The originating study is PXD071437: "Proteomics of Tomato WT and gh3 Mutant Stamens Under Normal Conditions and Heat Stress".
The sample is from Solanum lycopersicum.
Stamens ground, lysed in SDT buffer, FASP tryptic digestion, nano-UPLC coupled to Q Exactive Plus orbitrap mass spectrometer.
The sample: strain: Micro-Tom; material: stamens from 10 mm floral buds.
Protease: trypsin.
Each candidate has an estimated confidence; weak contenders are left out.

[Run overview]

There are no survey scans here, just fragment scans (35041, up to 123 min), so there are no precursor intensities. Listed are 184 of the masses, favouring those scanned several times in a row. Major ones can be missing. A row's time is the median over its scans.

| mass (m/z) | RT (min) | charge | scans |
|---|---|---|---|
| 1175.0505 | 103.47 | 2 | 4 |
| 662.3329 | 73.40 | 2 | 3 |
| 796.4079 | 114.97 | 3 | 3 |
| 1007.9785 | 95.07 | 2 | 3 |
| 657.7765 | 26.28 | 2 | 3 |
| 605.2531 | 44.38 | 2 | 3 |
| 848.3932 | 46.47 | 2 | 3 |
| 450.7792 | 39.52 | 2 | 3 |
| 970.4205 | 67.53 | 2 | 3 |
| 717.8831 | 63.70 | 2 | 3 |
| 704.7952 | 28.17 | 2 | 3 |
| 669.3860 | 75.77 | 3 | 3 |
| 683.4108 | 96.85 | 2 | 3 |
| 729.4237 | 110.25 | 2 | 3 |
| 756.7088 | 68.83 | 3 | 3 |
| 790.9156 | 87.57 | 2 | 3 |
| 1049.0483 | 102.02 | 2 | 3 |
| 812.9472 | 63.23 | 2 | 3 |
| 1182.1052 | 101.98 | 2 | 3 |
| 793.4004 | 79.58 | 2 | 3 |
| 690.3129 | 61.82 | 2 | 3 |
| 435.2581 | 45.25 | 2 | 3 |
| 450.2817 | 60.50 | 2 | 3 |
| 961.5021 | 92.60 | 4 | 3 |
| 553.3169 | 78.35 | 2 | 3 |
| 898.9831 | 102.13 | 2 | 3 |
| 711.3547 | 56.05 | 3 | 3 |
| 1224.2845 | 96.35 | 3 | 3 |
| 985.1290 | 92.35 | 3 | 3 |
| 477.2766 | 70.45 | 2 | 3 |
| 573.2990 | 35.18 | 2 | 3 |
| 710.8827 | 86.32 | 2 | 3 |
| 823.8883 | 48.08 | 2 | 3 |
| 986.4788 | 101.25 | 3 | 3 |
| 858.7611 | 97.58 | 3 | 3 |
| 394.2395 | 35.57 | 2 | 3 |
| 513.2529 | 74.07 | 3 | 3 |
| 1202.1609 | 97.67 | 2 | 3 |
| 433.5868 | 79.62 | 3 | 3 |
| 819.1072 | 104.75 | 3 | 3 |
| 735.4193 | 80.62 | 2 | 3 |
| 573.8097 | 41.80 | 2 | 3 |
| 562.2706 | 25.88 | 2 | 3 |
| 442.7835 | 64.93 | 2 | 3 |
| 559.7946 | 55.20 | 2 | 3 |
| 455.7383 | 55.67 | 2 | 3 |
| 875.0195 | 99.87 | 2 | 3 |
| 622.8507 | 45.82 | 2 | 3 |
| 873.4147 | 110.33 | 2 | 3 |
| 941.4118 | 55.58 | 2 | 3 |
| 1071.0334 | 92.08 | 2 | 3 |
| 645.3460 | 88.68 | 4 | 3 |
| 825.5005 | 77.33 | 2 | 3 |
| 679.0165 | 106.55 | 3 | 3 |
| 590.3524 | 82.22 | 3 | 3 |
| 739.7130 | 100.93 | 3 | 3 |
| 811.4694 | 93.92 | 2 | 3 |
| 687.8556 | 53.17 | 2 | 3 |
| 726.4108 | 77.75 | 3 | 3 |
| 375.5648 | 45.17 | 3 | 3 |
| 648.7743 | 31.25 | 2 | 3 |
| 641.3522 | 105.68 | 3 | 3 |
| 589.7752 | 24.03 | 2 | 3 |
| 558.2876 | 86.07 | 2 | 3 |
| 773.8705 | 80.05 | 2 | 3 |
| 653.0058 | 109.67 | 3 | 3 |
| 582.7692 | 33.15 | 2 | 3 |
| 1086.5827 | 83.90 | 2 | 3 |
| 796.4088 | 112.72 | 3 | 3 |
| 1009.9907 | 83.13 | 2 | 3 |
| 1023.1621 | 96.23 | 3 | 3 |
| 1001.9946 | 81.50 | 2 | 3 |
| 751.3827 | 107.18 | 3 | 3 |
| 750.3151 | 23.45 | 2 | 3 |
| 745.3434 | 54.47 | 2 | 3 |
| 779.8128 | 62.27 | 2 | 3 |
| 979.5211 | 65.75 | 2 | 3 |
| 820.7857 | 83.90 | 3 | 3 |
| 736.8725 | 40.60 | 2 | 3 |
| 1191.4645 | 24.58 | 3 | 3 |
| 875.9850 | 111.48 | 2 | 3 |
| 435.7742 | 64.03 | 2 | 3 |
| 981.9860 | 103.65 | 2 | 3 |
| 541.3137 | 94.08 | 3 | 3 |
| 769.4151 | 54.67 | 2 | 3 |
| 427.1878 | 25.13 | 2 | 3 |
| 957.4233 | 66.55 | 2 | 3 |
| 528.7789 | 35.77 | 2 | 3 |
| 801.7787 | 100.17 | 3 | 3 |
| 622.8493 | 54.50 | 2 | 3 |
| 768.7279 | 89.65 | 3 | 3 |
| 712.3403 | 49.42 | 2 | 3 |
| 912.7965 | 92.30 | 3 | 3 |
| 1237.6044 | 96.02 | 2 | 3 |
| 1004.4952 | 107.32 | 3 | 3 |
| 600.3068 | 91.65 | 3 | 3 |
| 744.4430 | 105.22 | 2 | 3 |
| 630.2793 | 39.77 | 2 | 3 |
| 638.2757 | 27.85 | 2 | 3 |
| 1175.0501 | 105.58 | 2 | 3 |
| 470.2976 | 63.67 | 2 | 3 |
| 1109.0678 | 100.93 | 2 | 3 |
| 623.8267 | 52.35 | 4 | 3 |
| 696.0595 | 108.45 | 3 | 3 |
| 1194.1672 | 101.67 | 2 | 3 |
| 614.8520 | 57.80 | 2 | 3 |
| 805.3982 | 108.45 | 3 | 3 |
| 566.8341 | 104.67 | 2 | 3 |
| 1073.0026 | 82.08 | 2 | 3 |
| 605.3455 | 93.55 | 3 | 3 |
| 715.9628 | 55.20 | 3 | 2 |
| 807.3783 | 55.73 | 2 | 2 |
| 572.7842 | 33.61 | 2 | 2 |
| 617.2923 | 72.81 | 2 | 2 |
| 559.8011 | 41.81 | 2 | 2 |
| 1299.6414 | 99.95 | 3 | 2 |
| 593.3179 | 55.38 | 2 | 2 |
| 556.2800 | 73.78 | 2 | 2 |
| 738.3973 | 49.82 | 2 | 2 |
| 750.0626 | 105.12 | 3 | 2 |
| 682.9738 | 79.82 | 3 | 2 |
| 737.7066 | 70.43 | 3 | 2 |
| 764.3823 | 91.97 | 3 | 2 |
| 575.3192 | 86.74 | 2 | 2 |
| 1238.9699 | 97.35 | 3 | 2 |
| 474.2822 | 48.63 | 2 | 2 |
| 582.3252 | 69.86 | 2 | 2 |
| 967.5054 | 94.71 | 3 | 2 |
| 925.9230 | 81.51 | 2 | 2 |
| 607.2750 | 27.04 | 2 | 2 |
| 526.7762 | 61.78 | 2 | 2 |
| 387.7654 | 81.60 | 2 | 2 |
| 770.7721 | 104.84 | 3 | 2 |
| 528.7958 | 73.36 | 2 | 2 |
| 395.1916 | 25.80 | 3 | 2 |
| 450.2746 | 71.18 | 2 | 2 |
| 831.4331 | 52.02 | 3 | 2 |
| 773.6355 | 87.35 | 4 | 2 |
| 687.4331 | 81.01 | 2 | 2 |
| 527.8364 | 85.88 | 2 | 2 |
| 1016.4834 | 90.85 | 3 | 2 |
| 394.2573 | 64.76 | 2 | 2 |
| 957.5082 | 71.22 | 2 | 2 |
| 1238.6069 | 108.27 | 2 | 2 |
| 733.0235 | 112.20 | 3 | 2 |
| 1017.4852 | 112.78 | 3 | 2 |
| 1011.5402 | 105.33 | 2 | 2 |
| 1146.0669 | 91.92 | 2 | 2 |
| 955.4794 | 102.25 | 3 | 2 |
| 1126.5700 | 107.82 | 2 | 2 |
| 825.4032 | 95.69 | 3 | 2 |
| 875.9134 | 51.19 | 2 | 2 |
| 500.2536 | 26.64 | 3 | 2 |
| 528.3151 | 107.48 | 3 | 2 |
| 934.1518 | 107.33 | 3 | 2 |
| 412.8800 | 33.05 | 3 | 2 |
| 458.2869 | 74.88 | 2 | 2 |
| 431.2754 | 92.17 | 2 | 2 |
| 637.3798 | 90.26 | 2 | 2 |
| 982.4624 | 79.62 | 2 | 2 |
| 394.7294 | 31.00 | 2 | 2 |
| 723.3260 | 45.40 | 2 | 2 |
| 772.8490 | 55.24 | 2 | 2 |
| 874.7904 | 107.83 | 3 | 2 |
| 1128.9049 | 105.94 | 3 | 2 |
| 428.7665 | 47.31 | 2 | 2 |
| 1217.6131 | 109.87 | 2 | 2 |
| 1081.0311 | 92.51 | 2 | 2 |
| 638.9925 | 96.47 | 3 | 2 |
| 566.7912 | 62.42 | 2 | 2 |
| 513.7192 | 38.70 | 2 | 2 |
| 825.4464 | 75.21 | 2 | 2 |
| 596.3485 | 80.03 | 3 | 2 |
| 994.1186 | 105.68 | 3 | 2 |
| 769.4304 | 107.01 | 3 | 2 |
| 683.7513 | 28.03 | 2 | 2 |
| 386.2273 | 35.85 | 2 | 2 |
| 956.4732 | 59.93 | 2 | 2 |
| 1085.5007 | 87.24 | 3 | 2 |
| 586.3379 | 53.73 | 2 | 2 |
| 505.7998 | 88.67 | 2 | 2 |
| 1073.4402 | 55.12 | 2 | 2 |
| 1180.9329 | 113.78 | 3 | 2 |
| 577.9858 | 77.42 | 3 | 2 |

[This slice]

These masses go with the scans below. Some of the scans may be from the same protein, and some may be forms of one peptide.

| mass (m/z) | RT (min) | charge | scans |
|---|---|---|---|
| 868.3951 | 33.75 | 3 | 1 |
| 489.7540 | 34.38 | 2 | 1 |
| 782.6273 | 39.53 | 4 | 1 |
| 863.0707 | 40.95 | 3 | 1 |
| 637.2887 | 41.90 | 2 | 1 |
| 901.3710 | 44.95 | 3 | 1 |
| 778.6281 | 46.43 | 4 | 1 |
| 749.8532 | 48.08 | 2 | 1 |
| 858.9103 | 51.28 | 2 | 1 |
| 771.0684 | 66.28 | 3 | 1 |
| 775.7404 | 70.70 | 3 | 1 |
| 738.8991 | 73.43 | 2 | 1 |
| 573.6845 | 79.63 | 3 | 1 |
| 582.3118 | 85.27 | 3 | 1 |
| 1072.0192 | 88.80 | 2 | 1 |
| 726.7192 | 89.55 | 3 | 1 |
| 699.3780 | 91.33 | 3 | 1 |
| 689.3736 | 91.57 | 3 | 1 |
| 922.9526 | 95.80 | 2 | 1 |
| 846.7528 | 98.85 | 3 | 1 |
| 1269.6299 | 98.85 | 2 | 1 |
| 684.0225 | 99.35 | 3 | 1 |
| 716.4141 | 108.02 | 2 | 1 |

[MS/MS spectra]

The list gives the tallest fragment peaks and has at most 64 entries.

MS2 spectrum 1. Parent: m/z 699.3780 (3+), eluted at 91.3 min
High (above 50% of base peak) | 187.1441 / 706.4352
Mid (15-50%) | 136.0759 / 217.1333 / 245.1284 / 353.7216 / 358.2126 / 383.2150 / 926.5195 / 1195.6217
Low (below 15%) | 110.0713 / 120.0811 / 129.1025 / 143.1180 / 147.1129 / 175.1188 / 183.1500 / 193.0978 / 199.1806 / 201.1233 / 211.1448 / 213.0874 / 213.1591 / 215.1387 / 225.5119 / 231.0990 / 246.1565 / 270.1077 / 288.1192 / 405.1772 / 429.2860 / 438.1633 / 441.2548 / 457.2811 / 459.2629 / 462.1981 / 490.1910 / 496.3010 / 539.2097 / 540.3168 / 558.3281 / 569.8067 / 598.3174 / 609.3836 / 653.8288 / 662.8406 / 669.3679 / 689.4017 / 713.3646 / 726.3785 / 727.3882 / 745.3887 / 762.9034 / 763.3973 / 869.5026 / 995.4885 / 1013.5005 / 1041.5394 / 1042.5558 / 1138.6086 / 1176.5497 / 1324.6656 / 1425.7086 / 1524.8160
Best candidate: TLPFLVTEGPDGYPLIHAR
Confidence: high, 99%
Runners-up: none
From: Uncharacterized protein (A0A3Q7JW47)
Labelled peaks: y1 = 175.1188 | y2 = 246.1565 | y3 = 383.2150 | y4 = 496.3010 | y5 = 609.3836 | y6 = 706.4352 | y6++ = 353.7216 | y7 = 869.5026 | y8 = 926.5195 | y9 = 1041.5394 | y10 = 1138.6086 | y10++ = 569.8067 | y11 = 1195.6217 | y11++ = 598.3174 | y12 = 1324.6656 | y12++ = 662.8406 | y13 = 1425.7086 | y13++ = 713.3646 | y14++ = 762.9034 | b2 = 215.1387 | b4 = 459.2629 | y6-NH3 = 689.4017 | y12-H2O++ = 653.8288 | b4-H2O = 441.2548 | a2 = 187.1441 | int. LP-CO = 183.1500 | int. VT = 201.1233 | int. LP = 211.1448 | int. PD = 213.0874 | int. LV = 213.1591 | int. PF-CO = 217.1333 | int. TE = 231.0990 | int. PF = 245.1284 | int. GPD = 270.1077 | int. TEG = 288.1192 | int. LPF = 358.2126 | int. PFLV = 457.2811 | int. PFLVT = 558.3281 | immonium H = 110.0713 | immonium F = 120.0811 | immonium Y = 136.0759

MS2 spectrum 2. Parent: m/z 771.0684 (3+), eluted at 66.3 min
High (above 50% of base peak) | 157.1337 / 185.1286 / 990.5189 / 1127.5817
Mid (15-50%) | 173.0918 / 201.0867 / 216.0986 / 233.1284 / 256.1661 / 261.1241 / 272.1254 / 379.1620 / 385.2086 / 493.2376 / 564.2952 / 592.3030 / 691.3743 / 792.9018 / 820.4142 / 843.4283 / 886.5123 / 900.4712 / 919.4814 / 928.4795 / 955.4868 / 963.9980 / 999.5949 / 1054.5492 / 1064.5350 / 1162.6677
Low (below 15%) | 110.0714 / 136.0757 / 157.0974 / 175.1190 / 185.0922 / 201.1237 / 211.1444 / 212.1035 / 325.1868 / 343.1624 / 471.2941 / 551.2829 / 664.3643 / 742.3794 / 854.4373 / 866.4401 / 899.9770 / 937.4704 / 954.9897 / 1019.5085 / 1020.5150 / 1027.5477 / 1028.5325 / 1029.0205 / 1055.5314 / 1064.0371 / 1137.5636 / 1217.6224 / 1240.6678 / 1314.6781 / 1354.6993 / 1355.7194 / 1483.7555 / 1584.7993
Best candidate: ALAEAGLTTENIHAVEVVGSSSR
Confidence: high, 99%
Runners-up: none
From: a variant or close relative of Uncharacterized protein (A0A3Q7JW47)
Labelled peaks: y1 = 175.1190 | y5 = 493.2376 | y6 = 592.3030 | y7 = 691.3743 | y8 = 820.4142 | y9 = 919.4814 | y10 = 990.5189 | y11 = 1127.5817 | y11++ = 564.2952 | y12 = 1240.6678 | y13 = 1354.6993 | y14 = 1483.7555 | y14++ = 742.3794 | y15 = 1584.7993 | y15++ = 792.9018 | y16++ = 843.4283 | y17++ = 899.9770 | y18++ = 928.4795 | y19++ = 963.9980 | y21++ = 1064.0371 | b2 = 185.1286 | b3 = 256.1661 | b4 = 385.2086 | y19-H2O++ = 954.9897 | y19-NH3++ = 955.4868 | y20-H2O++ = 1019.5085 | y21-NH3++ = 1055.5314 | a2 = 157.1337 | int. VG = 157.0974 | int. AE-CO = 173.0918 | int. AE = 201.0867 | int. AEA = 272.1254 | immonium H = 110.0714 | y17++ isotope = 900.4712 | y21++ isotope = 1064.5350

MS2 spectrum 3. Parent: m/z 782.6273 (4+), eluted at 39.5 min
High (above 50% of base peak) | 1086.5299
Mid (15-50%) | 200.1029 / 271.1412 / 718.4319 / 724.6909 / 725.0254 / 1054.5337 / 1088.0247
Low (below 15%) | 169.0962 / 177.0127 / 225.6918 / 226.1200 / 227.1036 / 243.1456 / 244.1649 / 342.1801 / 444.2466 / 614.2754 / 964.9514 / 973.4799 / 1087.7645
Best candidate: GAAAASGAENGVPESGDKPVQM(ox)ETDAKVEAPK
Confidence: low, 60%
Runners-up: none of these [low, 40%]
From: Uncharacterized protein (A0A3Q7JW47), if the peptide is right
Labelled peaks: y2 = 244.1649 | y4 = 444.2466 | y18++ = 973.4799 | y20++ = 1086.5299 | y20+++ = 724.6909 | b3 = 200.1029 | b4 = 271.1412 | b5 = 342.1801 | y20-CH4SO++ = 1054.5337 | a4 = 243.1456 | int. AP = 169.0962 | int. PE = 227.1036 | int. PESGDK = 614.2754 | y20+++ isotope = 725.0254

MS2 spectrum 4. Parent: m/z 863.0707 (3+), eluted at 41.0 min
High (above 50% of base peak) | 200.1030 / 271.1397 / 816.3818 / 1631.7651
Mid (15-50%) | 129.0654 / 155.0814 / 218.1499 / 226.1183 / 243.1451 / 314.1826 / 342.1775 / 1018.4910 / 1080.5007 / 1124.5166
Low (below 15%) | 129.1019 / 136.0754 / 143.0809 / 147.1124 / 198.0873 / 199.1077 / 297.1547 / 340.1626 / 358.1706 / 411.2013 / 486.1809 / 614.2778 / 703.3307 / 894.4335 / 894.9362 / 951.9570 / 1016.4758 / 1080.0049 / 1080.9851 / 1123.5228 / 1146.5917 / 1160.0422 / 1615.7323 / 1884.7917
Best candidate: GAAAASGAENGVPESGDKPVQMETDAK
Confidence: fairly high, 90%
Runners-up: none
From: Uncharacterized protein (A0A3Q7JW47)
Labelled peaks: y1 = 147.1124 | y2 = 218.1499 | y9 = 1018.4910 | y10 = 1146.5917 | y13++ = 703.3307 | y15 = 1631.7651 | y15++ = 816.3818 | y17++ = 894.4335 | y21++ = 1080.0049 | y22++ = 1123.5228 | b2 = 129.0654 | b3 = 200.1030 | b4 = 271.1397 | b5 = 342.1775 | y1-H2O = 129.1019 | b6-H2O = 411.2013 | a4 = 243.1451 | a5 = 314.1826 | int. AA = 143.0809 | int. PESGD = 486.1809 | int. PESGDK = 614.2778 | y17++ isotope = 894.9362

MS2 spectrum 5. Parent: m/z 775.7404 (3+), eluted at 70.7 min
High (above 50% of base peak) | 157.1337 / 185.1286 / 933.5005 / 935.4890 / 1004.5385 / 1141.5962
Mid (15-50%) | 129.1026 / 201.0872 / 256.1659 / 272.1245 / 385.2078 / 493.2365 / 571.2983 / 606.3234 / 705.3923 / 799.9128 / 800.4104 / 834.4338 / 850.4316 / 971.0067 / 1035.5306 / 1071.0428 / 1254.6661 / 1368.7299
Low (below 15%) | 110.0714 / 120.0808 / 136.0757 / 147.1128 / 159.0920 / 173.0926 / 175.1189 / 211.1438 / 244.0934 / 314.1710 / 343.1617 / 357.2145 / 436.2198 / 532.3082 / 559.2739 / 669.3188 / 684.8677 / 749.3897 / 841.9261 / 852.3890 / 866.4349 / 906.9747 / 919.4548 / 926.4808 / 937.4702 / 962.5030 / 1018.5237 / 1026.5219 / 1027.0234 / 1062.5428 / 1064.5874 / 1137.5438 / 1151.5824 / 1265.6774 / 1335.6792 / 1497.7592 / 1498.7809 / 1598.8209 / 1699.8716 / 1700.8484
Best candidate: ALAEAGLTTENIHAVEVIGSSSR
Confidence: high, 99%
Runners-up: none
From: Uncharacterized protein (A0A3Q7JW47)
Labelled peaks: y1 = 175.1189 | y4 = 436.2198 | y5 = 493.2365 | y6 = 606.3234 | y7 = 705.3923 | y8 = 834.4338 | y9 = 933.5005 | y10 = 1004.5385 | y11 = 1141.5962 | y11++ = 571.2983 | y12 = 1254.6661 | y13 = 1368.7299 | y13++ = 684.8677 | y14 = 1497.7592 | y14++ = 749.3897 | y15 = 1598.8209 | y15++ = 799.9128 | y16 = 1699.8716 | y16++ = 850.4316 | y17++ = 906.9747 | y18++ = 935.4890 | y19++ = 971.0067 | y20++ = 1035.5306 | y21++ = 1071.0428 | b2 = 185.1286 | b3 = 256.1659 | b4 = 385.2078 | y16-NH3++ = 841.9261 | y18-H2O++ = 926.4808 | y19-NH3++ = 962.5030 | y20-H2O++ = 1026.5219 | y20-NH3++ = 1027.0234 | y21-NH3++ = 1062.5428 | a2 = 157.1337 | a4 = 357.2145 | int. AE-CO = 173.0926 | int. AE = 201.0872 | int. EN = 244.0934 | int. AEA = 272.1245 | int. LAE = 314.1710 | immonium H = 110.0714 | y15++ isotope = 800.4104

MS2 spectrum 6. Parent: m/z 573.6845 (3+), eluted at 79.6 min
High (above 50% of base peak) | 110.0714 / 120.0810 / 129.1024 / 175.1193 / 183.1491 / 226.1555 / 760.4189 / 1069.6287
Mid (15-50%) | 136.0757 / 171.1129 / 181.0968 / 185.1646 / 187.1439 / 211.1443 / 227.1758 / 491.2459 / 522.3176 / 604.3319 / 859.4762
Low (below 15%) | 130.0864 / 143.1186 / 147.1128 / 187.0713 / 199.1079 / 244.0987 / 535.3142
Best candidate: LPTLPKPLVGVISQEK
Confidence: fairly high, 90%
Runners-up: none
From: CAAX prenyl protease (LOC101247858, A0A3Q7EM04)
Labelled peaks: y1 = 147.1128 | y4 = 491.2459 | y5 = 604.3319 | y7 = 760.4189 | y8 = 859.4762 | y10 = 1069.6287 | y10++ = 535.3142 | b2 = 211.1443 | y1-H2O = 129.1024 | y1-NH3 = 130.0864 | a2 = 183.1491

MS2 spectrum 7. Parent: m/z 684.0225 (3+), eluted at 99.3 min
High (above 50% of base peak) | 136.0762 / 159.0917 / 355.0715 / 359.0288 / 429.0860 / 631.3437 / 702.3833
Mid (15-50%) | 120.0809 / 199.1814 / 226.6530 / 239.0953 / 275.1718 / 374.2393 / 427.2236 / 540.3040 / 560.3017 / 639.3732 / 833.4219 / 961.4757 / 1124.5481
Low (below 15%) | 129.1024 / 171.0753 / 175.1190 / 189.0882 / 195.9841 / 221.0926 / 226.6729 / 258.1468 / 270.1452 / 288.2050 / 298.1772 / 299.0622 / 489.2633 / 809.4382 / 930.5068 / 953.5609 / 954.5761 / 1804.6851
Best candidate: TSVPVTEIVYGAMAAADVQK
Confidence: high, 99%
Runners-up: none
From: Uncharacterized protein (A0A3Q7JW47)
Labelled peaks: y2 = 275.1718 | y3 = 374.2393 | y4 = 489.2633 | y5 = 560.3017 | y6 = 631.3437 | y7 = 702.3833 | y8 = 833.4219 | y10 = 961.4757 | y11 = 1124.5481 | b2 = 189.0882 | y1-H2O = 129.1024 | y2-NH3 = 258.1468 | b2-H2O = 171.0753 | b3-H2O = 270.1452 | b8-H2O = 809.4382 | int. YG = 221.0926 | int. PVT = 298.1772 | int. PVTEI = 540.3040 | int. PVTEIV = 639.3732 | immonium Y = 136.0762

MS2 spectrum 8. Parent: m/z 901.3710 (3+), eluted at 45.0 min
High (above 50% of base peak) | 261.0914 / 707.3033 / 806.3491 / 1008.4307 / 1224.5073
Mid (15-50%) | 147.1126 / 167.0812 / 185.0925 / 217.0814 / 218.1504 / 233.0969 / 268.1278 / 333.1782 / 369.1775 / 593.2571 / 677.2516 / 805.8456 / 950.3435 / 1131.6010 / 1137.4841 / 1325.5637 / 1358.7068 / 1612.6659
Best candidate: METDEASADAAPSTTSESDVNMEDAK
Confidence: high, 99%
Runners-up: none
From: a variant or close relative of Uncharacterized protein (A0A3Q7JW47)
Labelled peaks: y1 = 147.1126 | y2 = 218.1504 | y3 = 333.1782 | y5 = 593.2571 | y6 = 707.3033 | y9 = 1008.4307 | y10 = 1137.4841 | y11 = 1224.5073 | y12 = 1325.5637 | y15++ = 805.8456 | b2 = 261.0914 | b6 = 677.2516 | b9 = 950.3435 | a2 = 233.0969 | int. PS-H2O = 167.0812 | int. PS = 185.0925 | int. TD = 217.0814

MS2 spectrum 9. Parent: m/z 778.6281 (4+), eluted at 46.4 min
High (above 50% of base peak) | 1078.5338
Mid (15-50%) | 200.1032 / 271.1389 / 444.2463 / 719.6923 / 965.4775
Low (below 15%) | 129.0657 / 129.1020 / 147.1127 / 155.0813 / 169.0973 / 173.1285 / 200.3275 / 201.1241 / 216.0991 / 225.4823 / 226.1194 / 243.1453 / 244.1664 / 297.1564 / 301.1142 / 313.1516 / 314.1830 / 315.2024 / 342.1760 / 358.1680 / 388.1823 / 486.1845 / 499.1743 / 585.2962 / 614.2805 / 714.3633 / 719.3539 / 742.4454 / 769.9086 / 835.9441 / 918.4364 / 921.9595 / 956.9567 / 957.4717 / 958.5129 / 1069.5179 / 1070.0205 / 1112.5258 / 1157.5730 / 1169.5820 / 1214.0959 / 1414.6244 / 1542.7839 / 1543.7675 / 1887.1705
Against scan 4, the neutral mass is about 524.29 Da heavier. Recurring here: scan 4's b2, b3, b4, b5 and y1. Shifted by that mass, divided by the ion's charge: scan 4's y2 to 742.4454 (y7 here), y9 to 1542.7839 (y14 here), y13++ to 965.4775 (y18++ here), y15++ to 1078.5338 (y20++ here).
Best candidate: GAAAASGAENGVPESGDKPVQMETDAKVEAPK
Confidence: fairly high, 90%
Runners-up: none
From: Uncharacterized protein (A0A3Q7JW47)
Labelled peaks: y1 = 147.1127 | y2 = 244.1664 | y3 = 315.2024 | y4 = 444.2463 | y7 = 742.4454 | y9 = 958.5129 | y14 = 1542.7839 | y15++ = 835.9441 | y17++ = 921.9595 | y18++ = 965.4775 | y20++ = 1078.5338 | y20+++ = 719.3539 | b2 = 129.0657 | b3 = 200.1032 | b4 = 271.1389 | b5 = 342.1760 | y1-H2O = 129.1020 | y13-H2O++ = 714.3633 | y18-NH3++ = 956.9567 | y20-H2O++ = 1069.5179 | y20-NH3++ = 1070.0205 | a4 = 243.1453 | a5 = 314.1830 | int. AP = 169.0973 | int. ASG = 216.0991 | int. ENG = 301.1142 | int. SGDK = 388.1823 | int. PESGD = 486.1845 | int. PESGDK = 614.2805 | y20+++ isotope = 719.6923

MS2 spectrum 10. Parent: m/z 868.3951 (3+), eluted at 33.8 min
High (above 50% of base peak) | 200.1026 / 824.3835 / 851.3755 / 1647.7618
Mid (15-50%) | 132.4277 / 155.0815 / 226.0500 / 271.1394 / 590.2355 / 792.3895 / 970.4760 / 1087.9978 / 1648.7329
Against scan 4, the neutral mass is about 15.97 Da heavier. Recurring here: that scan's b3 and b4. Shifted by that mass, divided by the ion's charge: scan 4's y15 to 1647.7618, y15++ to 824.3835, y21++ to 1087.9978.
Best candidate: GAAAASGAENGVPESGDKPVQM(ox)ETDAK
Confidence: low, 60%
Runners-up: none of these [low, 40%]
From: Uncharacterized protein (A0A3Q7JW47), if the peptide is right
Labelled peaks: y15 = 1647.7618 | y15++ = 824.3835 | y21++ = 1087.9978 | b3 = 200.1026 | b4 = 271.1394 | b19-H2O = 1648.7329

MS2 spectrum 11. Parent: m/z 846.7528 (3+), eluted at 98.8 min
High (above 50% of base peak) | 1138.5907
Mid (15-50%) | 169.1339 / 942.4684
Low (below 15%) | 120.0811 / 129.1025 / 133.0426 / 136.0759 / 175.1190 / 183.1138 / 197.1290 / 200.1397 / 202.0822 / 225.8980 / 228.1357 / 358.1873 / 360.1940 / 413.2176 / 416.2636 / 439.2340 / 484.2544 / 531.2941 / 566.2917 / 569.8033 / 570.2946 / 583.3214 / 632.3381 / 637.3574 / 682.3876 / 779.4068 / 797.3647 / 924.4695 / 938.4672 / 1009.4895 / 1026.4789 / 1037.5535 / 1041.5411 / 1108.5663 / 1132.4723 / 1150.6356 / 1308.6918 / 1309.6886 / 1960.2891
Best candidate: NLNAAVVDC(cam)C(cam)IGIPVYFTDLQR
Confidence: high, 99%
Runners-up: none
From: a variant or close relative of Uncharacterized protein (A0A3Q7JW47)
Labelled peaks: y1 = 175.1190 | y3 = 416.2636 | y4 = 531.2941 | y5 = 632.3381 | y6 = 779.4068 | y7 = 942.4684 | y8 = 1041.5411 | y9 = 1138.5907 | y9++ = 569.8033 | y11 = 1308.6918 | b2 = 228.1357 | b4 = 413.2176 | b5 = 484.2544 | b6 = 583.3214 | b7 = 682.3876 | y7-H2O = 924.4695 | b6-NH3 = 566.2917 | a2 = 200.1397 | int. PV-CO = 169.1339 | int. PV = 197.1290 | int. PVY = 360.1940 | immonium F = 120.0811 | immonium C(cam) = 133.0426 | immonium Y = 136.0759 | y11 isotope = 1309.6886
Likely interfering peptide: M(ox)VHNGIEYGDMQLISEAYDVLK (3+), giving y5 = 637.3574 | b7 = 797.3647 | y9 = 1037.5535 | b10 = 1132.4723 | y10 = 1150.6356

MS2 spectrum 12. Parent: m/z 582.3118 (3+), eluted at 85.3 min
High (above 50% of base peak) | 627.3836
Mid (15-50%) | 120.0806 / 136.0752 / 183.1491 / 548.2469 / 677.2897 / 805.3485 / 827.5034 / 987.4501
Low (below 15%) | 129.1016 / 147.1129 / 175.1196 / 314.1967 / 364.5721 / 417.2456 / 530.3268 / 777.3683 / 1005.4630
Best candidate: RDEFEQISIPILER
Confidence: high, 99%
Runners-up: none
From: Uncharacterized protein (A0A3Q7JW47)
Labelled peaks: y1 = 175.1196 | y3 = 417.2456 | y4 = 530.3268 | y5 = 627.3836 | y5++ = 314.1967 | y7 = 827.5034 | b4 = 548.2469 | b5 = 677.2897 | b6 = 805.3485 | b8 = 1005.4630 | b8-H2O = 987.4501 | immonium F = 120.0806

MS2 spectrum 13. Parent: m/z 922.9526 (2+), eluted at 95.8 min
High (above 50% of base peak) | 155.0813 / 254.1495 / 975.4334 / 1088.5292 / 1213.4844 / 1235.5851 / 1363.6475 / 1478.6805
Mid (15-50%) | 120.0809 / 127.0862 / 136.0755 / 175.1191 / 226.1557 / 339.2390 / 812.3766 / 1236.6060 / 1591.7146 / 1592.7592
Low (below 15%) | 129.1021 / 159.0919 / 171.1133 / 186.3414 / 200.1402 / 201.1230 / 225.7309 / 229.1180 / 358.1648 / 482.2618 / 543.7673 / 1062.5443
Best candidate: GPVIDQFIYC(cam)INSYR
Confidence: high, 99%
Runners-up: none
From: Uncharacterized protein (A0A3Q7JW47)
Labelled peaks: y1 = 175.1191 | y6 = 812.3766 | y7 = 975.4334 | y8 = 1088.5292 | y9 = 1235.5851 | y10 = 1363.6475 | y11 = 1478.6805 | b2 = 155.0813 | b3 = 254.1495 | b5 = 482.2618 | a2 = 127.0862 | a3 = 226.1557 | int. ID-CO = 201.1230 | int. ID = 229.1180 | immonium F = 120.0809 | immonium Y = 136.0755

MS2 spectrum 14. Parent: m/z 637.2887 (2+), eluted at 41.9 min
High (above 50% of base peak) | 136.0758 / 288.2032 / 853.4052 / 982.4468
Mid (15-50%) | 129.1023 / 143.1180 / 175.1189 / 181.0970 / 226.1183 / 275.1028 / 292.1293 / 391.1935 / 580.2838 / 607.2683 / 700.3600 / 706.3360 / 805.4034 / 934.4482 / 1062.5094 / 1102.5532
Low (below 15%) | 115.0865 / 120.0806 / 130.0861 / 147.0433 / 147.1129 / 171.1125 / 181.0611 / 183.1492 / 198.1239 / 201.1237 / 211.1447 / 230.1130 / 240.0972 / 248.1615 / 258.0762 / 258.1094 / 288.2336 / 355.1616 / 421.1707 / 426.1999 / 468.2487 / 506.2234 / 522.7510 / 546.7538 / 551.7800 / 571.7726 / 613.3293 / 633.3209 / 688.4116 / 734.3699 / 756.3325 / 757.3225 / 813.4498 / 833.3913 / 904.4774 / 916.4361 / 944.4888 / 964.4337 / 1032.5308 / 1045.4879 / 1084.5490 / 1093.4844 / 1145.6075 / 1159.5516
Best candidate: YQEFVTDSER
Confidence: high, 99%
Runners-up: none
From: Uncharacterized protein (A0A3Q7JW47)
Labelled peaks: y1 = 175.1189 | y3 = 391.1935 | y4 = 506.2234 | y5 = 607.2683 | y6 = 706.3360 | y7 = 853.4052 | y8 = 982.4468 | b2 = 292.1293 | b3 = 421.1707 | y8-H2O = 964.4337 | y9-NH3 = 1093.4844 | y9-H2O++ = 546.7538 | b2-NH3 = 275.1028 | int. VT = 201.1237 | int. QE-CO = 230.1130 | int. QE-H2O = 240.0972 | int. QE = 258.1094 | immonium F = 120.0806 | immonium Y = 136.0758
Likely interfering peptide: LPQEATTEDLR (2+), giving b2 = 211.1447 | y2 = 288.2032 | b4 = 468.2487 | y5 = 633.3209 | y6 = 734.3699 | y7 = 805.4034 | y8 = 934.4482 | y9 = 1062.5094 | y10 = 1159.5516

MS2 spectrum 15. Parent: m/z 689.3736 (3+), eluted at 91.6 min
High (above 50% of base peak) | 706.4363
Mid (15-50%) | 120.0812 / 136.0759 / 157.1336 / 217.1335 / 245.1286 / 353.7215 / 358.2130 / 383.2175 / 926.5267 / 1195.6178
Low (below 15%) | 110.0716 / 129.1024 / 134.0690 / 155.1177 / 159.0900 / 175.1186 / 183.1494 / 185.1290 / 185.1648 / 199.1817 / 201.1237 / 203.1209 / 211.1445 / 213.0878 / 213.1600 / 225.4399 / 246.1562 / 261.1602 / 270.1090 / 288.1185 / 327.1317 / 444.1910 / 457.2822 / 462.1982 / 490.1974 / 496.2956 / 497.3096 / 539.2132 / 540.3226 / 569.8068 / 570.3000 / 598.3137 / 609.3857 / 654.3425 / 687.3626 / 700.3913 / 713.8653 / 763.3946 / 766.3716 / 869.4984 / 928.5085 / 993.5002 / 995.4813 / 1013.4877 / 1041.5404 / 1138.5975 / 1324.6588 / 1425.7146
Best candidate: ALPFLVTEGPDGYPLIHAR
Confidence: high, 99%
Runners-up: none
From: a variant or close relative of Uncharacterized protein (A0A3Q7JW47)
Labelled peaks: y1 = 175.1186 | y2 = 246.1562 | y3 = 383.2175 | y4 = 496.2956 | y5 = 609.3857 | y6 = 706.4363 | y6++ = 353.7215 | y7 = 869.4984 | y8 = 926.5267 | y9 = 1041.5404 | y10 = 1138.5975 | y10++ = 569.8068 | y11 = 1195.6178 | y11++ = 598.3137 | y12 = 1324.6588 | y13 = 1425.7146 | b2 = 185.1290 | b9 = 928.5085 | a2 = 157.1336 | int. LP-CO = 183.1494 | int. LV-CO = 185.1648 | int. VT = 201.1237 | int. LP = 211.1445 | int. PD = 213.0878 | int. LV = 213.1600 | int. PF-CO = 217.1335 | int. PF = 245.1286 | int. FL = 261.1602 | int. GPD = 270.1090 | int. TEG = 288.1185 | int. GPDG = 327.1317 | int. LPF = 358.2130 | int. PFLV = 457.2822 | immonium H = 110.0716 | immonium F = 120.0812 | immonium Y = 136.0759

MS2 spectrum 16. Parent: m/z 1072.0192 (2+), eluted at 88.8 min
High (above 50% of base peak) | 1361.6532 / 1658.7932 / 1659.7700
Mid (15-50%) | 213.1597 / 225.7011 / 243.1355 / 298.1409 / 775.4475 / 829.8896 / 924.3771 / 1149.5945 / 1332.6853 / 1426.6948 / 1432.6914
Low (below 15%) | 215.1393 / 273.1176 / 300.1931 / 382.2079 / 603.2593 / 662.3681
Best candidate: VLSANPEAPLNIEC(cam)LMDEK
Confidence: fairly high, 90%
Runners-up: none
From: Uncharacterized protein (A0A3Q7JW47)
Labelled peaks: y7 = 924.3771 | y11 = 1361.6532 | y12 = 1432.6914 | y14 = 1658.7932 | y14++ = 829.8896 | b2 = 213.1597 | b3 = 300.1931 | int. IE-CO = 215.1393 | int. IE = 243.1355 | int. PEA = 298.1409

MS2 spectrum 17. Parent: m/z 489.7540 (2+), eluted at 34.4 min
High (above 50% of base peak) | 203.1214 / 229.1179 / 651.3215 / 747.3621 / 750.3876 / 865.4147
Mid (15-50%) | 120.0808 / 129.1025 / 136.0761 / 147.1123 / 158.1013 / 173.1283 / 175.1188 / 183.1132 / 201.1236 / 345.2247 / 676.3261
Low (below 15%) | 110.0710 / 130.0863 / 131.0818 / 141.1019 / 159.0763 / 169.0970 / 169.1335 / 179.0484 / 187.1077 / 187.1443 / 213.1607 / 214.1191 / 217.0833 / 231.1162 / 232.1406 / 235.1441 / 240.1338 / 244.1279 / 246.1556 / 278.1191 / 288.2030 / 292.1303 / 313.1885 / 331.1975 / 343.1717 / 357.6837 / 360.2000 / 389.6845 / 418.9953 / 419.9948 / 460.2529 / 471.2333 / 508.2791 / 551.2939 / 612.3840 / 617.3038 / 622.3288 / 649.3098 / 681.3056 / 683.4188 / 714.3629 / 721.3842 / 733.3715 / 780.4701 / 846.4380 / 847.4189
Best candidate: IDVYQNAR
Confidence: high, 99%
Runners-up: none
From: Uncharacterized protein (A0A3Q7JW47)
Labelled peaks: y1 = 175.1188 | y2 = 246.1556 | y3 = 360.2000 | y5 = 651.3215 | y6 = 750.3876 | y7 = 865.4147 | b2 = 229.1179 | y3-NH3 = 343.1717 | y4-NH3 = 471.2333 | a2 = 201.1236 | int. YQ = 292.1303 | immonium Y = 136.0761
Likely interfering peptide: MVASEDIGR (2+), giving b2 = 231.1162 | y2 = 232.1406 | y3 = 345.2247 | y4 = 460.2529 | y6 = 676.3261 | y7 = 747.3621

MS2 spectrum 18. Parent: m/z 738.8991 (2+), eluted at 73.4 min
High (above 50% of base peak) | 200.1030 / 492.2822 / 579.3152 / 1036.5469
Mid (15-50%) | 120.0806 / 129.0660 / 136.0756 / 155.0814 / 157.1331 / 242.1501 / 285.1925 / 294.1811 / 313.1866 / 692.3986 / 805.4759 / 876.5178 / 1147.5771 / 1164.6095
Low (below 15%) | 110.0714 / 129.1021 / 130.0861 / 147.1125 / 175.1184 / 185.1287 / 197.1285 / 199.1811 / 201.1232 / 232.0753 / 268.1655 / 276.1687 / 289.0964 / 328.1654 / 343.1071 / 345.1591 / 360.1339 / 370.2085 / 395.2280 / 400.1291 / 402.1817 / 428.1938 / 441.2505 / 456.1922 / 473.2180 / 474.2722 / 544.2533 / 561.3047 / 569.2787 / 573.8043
Best candidate: GAALQC(cam)AILSPTFK
Confidence: high, 99%
Runners-up: none
From: Uncharacterized protein (A0A3Q7JW47)
Labelled peaks: y1 = 147.1125 | y2 = 294.1811 | y3 = 395.2280 | y4 = 492.2822 | y5 = 579.3152 | y6 = 692.3986 | y7 = 805.4759 | y8 = 876.5178 | y9 = 1036.5469 | y10 = 1164.6095 | b2 = 129.0660 | b3 = 200.1030 | b4 = 313.1866 | b5 = 441.2505 | y1-H2O = 129.1021 | y1-NH3 = 130.0861 | y2-H2O = 276.1687 | y4-H2O = 474.2722 | y5-H2O = 561.3047 | y10-NH3 = 1147.5771 | y10-H2O++ = 573.8043 | a4 = 285.1925 | int. AL-CO = 157.1331 | int. AL = 185.1287 | int. LS = 201.1232 | int. C(cam)A = 232.0753 | int. LQ = 242.1501 | int. QC(cam) = 289.0964 | int. C(cam)AI = 345.1591 | int. QC(cam)A = 360.1339 | int. LQC(cam) = 402.1817 | int. ALQC(cam) = 473.2180 | immonium F = 120.0806

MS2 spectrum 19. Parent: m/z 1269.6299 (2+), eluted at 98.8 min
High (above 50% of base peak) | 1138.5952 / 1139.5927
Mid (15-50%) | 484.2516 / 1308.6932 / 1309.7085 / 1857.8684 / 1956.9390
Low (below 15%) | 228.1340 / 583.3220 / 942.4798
The same neutral mass as scan 11, in a different charge state and at about the same time. Shared peaks include scan 11's b2, b5, b6, y7, y9 and y11.
Best candidate: NLNAAVVDC(cam)C(cam)IGIPVYFTDLQR
Confidence: fairly high, 90%
Runners-up: none
From: a variant or close relative of Uncharacterized protein (A0A3Q7JW47)
Labelled peaks: y7 = 942.4798 | y9 = 1138.5952 | y11 = 1308.6932 | b2 = 228.1340 | b5 = 484.2516 | b6 = 583.3220 | y9 isotope = 1139.5927

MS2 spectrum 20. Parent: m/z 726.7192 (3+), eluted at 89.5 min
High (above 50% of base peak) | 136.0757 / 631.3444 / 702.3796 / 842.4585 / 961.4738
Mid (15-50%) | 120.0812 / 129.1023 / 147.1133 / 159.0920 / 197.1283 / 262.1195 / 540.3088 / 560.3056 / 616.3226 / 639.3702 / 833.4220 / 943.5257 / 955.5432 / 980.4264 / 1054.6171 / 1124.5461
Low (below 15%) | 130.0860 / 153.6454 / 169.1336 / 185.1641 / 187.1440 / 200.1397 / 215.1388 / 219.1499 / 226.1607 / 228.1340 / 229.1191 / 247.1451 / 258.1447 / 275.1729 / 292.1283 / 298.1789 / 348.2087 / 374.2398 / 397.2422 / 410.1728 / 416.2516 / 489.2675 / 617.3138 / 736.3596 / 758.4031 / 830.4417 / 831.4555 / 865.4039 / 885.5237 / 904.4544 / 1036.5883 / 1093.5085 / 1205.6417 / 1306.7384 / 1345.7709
Compared with scan 7, this peptide measures about 128.09 Da heavier. Shared peaks include that scan's y3, y4, y5, y6, y7, y8, y10 and y11.
Best candidate: KTSVPVTEIVYGAMAAADVQK
Confidence: high, 99%
Runners-up: none
From: Uncharacterized protein (A0A3Q7JW47)
Labelled peaks: y1 = 147.1133 | y2 = 275.1729 | y3 = 374.2398 | y4 = 489.2675 | y5 = 560.3056 | y6 = 631.3444 | y7 = 702.3796 | y8 = 833.4220 | y9 = 904.4544 | y10 = 961.4738 | y11 = 1124.5461 | b3++ = 159.0920 | b4 = 416.2516 | b8 = 842.4585 | b9 = 955.5432 | b10 = 1054.6171 | y1-H2O = 129.1023 | y1-NH3 = 130.0860 | y2-NH3 = 258.1447 | b6-NH3++ = 298.1789 | b7-H2O++ = 348.2087 | int. VP-CO = 169.1336 | int. VP = 197.1283 | int. VQ-CO = 200.1397 | int. VQ = 228.1340 | int. YGA = 292.1283 | int. VPVT = 397.2422 | int. PVTEIV = 639.3702 | immonium Y = 136.0757

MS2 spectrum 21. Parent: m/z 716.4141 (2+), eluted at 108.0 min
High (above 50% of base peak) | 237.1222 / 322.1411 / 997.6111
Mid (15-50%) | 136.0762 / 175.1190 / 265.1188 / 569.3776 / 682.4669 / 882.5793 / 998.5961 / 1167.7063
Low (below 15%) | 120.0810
Best candidate: TYGIDSLLPALLR
Confidence: high, 99%
Runners-up: none
From: TOG domain-containing protein (LOC101265274, A0A3Q7I3D7)
Labelled peaks: y1 = 175.1190 | y5 = 569.3776 | y6 = 682.4669 | y8 = 882.5793 | y9 = 997.6111 | y11 = 1167.7063 | b2 = 265.1188 | b3 = 322.1411 | a2 = 237.1222 | immonium Y = 136.0762

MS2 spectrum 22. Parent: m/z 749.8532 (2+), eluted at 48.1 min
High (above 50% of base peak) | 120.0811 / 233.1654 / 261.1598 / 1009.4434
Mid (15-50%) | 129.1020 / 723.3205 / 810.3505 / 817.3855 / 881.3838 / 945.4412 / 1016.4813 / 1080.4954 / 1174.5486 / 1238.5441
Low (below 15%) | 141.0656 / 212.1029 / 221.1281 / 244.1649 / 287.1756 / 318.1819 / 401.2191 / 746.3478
Best candidate: FLGTAGAASSMM(ox)NPK
Confidence: low, 55%
Runners-up: FLGTAGAASSM(ox)MNPK [low, 45%]
The fragments leave the site open.
From: Uncharacterized protein (A0A3Q7JW47)
Labelled peaks, assuming the first: y2 = 244.1649 | y6 = 723.3205 | y7 = 810.3505 | y8 = 881.3838 | y10 = 1009.4434 | y11 = 1080.4954 | y13 = 1238.5441 | b2 = 261.1598 | b3 = 318.1819 | y1-H2O = 129.1020 | y7-CH4SO = 746.3478 | y8-CH4SO = 817.3855 | y10-CH4SO = 945.4412 | y11-CH4SO = 1016.4813 | y13-CH4SO = 1174.5486 | b4-H2O = 401.2191 | a2 = 233.1654 | int. NP = 212.1029 | immonium F = 120.0811

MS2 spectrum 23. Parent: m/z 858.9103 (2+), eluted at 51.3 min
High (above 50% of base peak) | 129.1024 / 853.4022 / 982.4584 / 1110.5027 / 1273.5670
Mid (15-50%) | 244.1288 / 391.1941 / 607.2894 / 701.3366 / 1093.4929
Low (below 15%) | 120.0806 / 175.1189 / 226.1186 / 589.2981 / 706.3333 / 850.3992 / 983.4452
Against scan 14, the neutral mass is about 443.24 Da heavier. Shared peaks include scan 14's y1, y3, y6, y7 and y8.
Best candidate: LSDKYQEFVTDSER
Confidence: high, 99%
Runners-up: none
From: Uncharacterized protein (A0A3Q7JW47)
Labelled peaks: y1 = 175.1189 | y3 = 391.1941 | y6 = 706.3333 | y7 = 853.4022 | y8 = 982.4584 | y9 = 1110.5027 | y10 = 1273.5670 | y11++ = 701.3366 | y9-NH3 = 1093.4929 | b5-H2O = 589.2981 | precursor-NH3++ = 850.3992 | int. DK = 244.1288 | immonium F = 120.0806

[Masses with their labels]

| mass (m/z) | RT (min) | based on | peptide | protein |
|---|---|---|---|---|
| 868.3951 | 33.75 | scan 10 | GAAAASGAENGVPESGDKPVQM(ox)ETDAK (uncertain) | Uncharacterized protein (A0A3Q7JW47), if the peptide is right |
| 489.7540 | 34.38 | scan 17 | IDVYQNAR | Uncharacterized protein (A0A3Q7JW47) |
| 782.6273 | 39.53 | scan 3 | GAAAASGAENGVPESGDKPVQM(ox)ETDAKVEAPK (uncertain) | Uncharacterized protein (A0A3Q7JW47), if the peptide is right |
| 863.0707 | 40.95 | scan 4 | GAAAASGAENGVPESGDKPVQMETDAK | Uncharacterized protein (A0A3Q7JW47) |
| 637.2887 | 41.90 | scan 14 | YQEFVTDSER | Uncharacterized protein (A0A3Q7JW47) |
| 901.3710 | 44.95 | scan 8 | METDEASADAAPSTTSESDVNMEDAK | a variant or close relative of Uncharacterized protein (A0A3Q7JW47) |
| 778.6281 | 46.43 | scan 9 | GAAAASGAENGVPESGDKPVQMETDAKVEAPK | Uncharacterized protein (A0A3Q7JW47) |
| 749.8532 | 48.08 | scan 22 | FLGTAGAASSMM(ox)NPK (site uncertain) | Uncharacterized protein (A0A3Q7JW47) |
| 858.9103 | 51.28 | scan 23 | LSDKYQEFVTDSER | Uncharacterized protein (A0A3Q7JW47) |
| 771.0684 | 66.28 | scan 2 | ALAEAGLTTENIHAVEVVGSSSR | a variant or close relative of Uncharacterized protein (A0A3Q7JW47) |
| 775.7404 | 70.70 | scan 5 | ALAEAGLTTENIHAVEVIGSSSR | Uncharacterized protein (A0A3Q7JW47) |
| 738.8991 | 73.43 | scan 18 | GAALQC(cam)AILSPTFK | Uncharacterized protein (A0A3Q7JW47) |
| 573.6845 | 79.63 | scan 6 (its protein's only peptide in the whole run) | LPTLPKPLVGVISQEK | CAAX prenyl protease (A0A3Q7EM04) (rests on one peptide) |
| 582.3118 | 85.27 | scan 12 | RDEFEQISIPILER | Uncharacterized protein (A0A3Q7JW47) |
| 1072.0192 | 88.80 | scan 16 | VLSANPEAPLNIEC(cam)LMDEK | Uncharacterized protein (A0A3Q7JW47) |
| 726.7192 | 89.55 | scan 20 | KTSVPVTEIVYGAMAAADVQK | Uncharacterized protein (A0A3Q7JW47) |
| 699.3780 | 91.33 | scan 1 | TLPFLVTEGPDGYPLIHAR | Uncharacterized protein (A0A3Q7JW47) |
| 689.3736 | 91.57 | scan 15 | ALPFLVTEGPDGYPLIHAR | a variant or close relative of Uncharacterized protein (A0A3Q7JW47) |
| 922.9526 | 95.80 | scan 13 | GPVIDQFIYC(cam)INSYR | Uncharacterized protein (A0A3Q7JW47) |
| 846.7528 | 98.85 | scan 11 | NLNAAVVDC(cam)C(cam)IGIPVYFTDLQR | a variant or close relative of Uncharacterized protein (A0A3Q7JW47) |
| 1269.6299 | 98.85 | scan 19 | NLNAAVVDC(cam)C(cam)IGIPVYFTDLQR | a variant or close relative of Uncharacterized protein (A0A3Q7JW47) |
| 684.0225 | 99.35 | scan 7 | TSVPVTEIVYGAMAAADVQK | Uncharacterized protein (A0A3Q7JW47) |
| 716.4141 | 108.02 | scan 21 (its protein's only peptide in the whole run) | TYGIDSLLPALLR | TOG domain-containing protein (A0A3Q7I3D7) (rests on one peptide) |

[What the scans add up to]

- Scans 1, 2, 4, 5, 7, 8, 9, 11, 12, 13, 14, 15, 16, 17, 18, 19, 20, 22 and 23: 18 peptides of Uncharacterized protein (A0A3Q7JW47) or of its close relatives. Scans 3 and 10 may belong here too.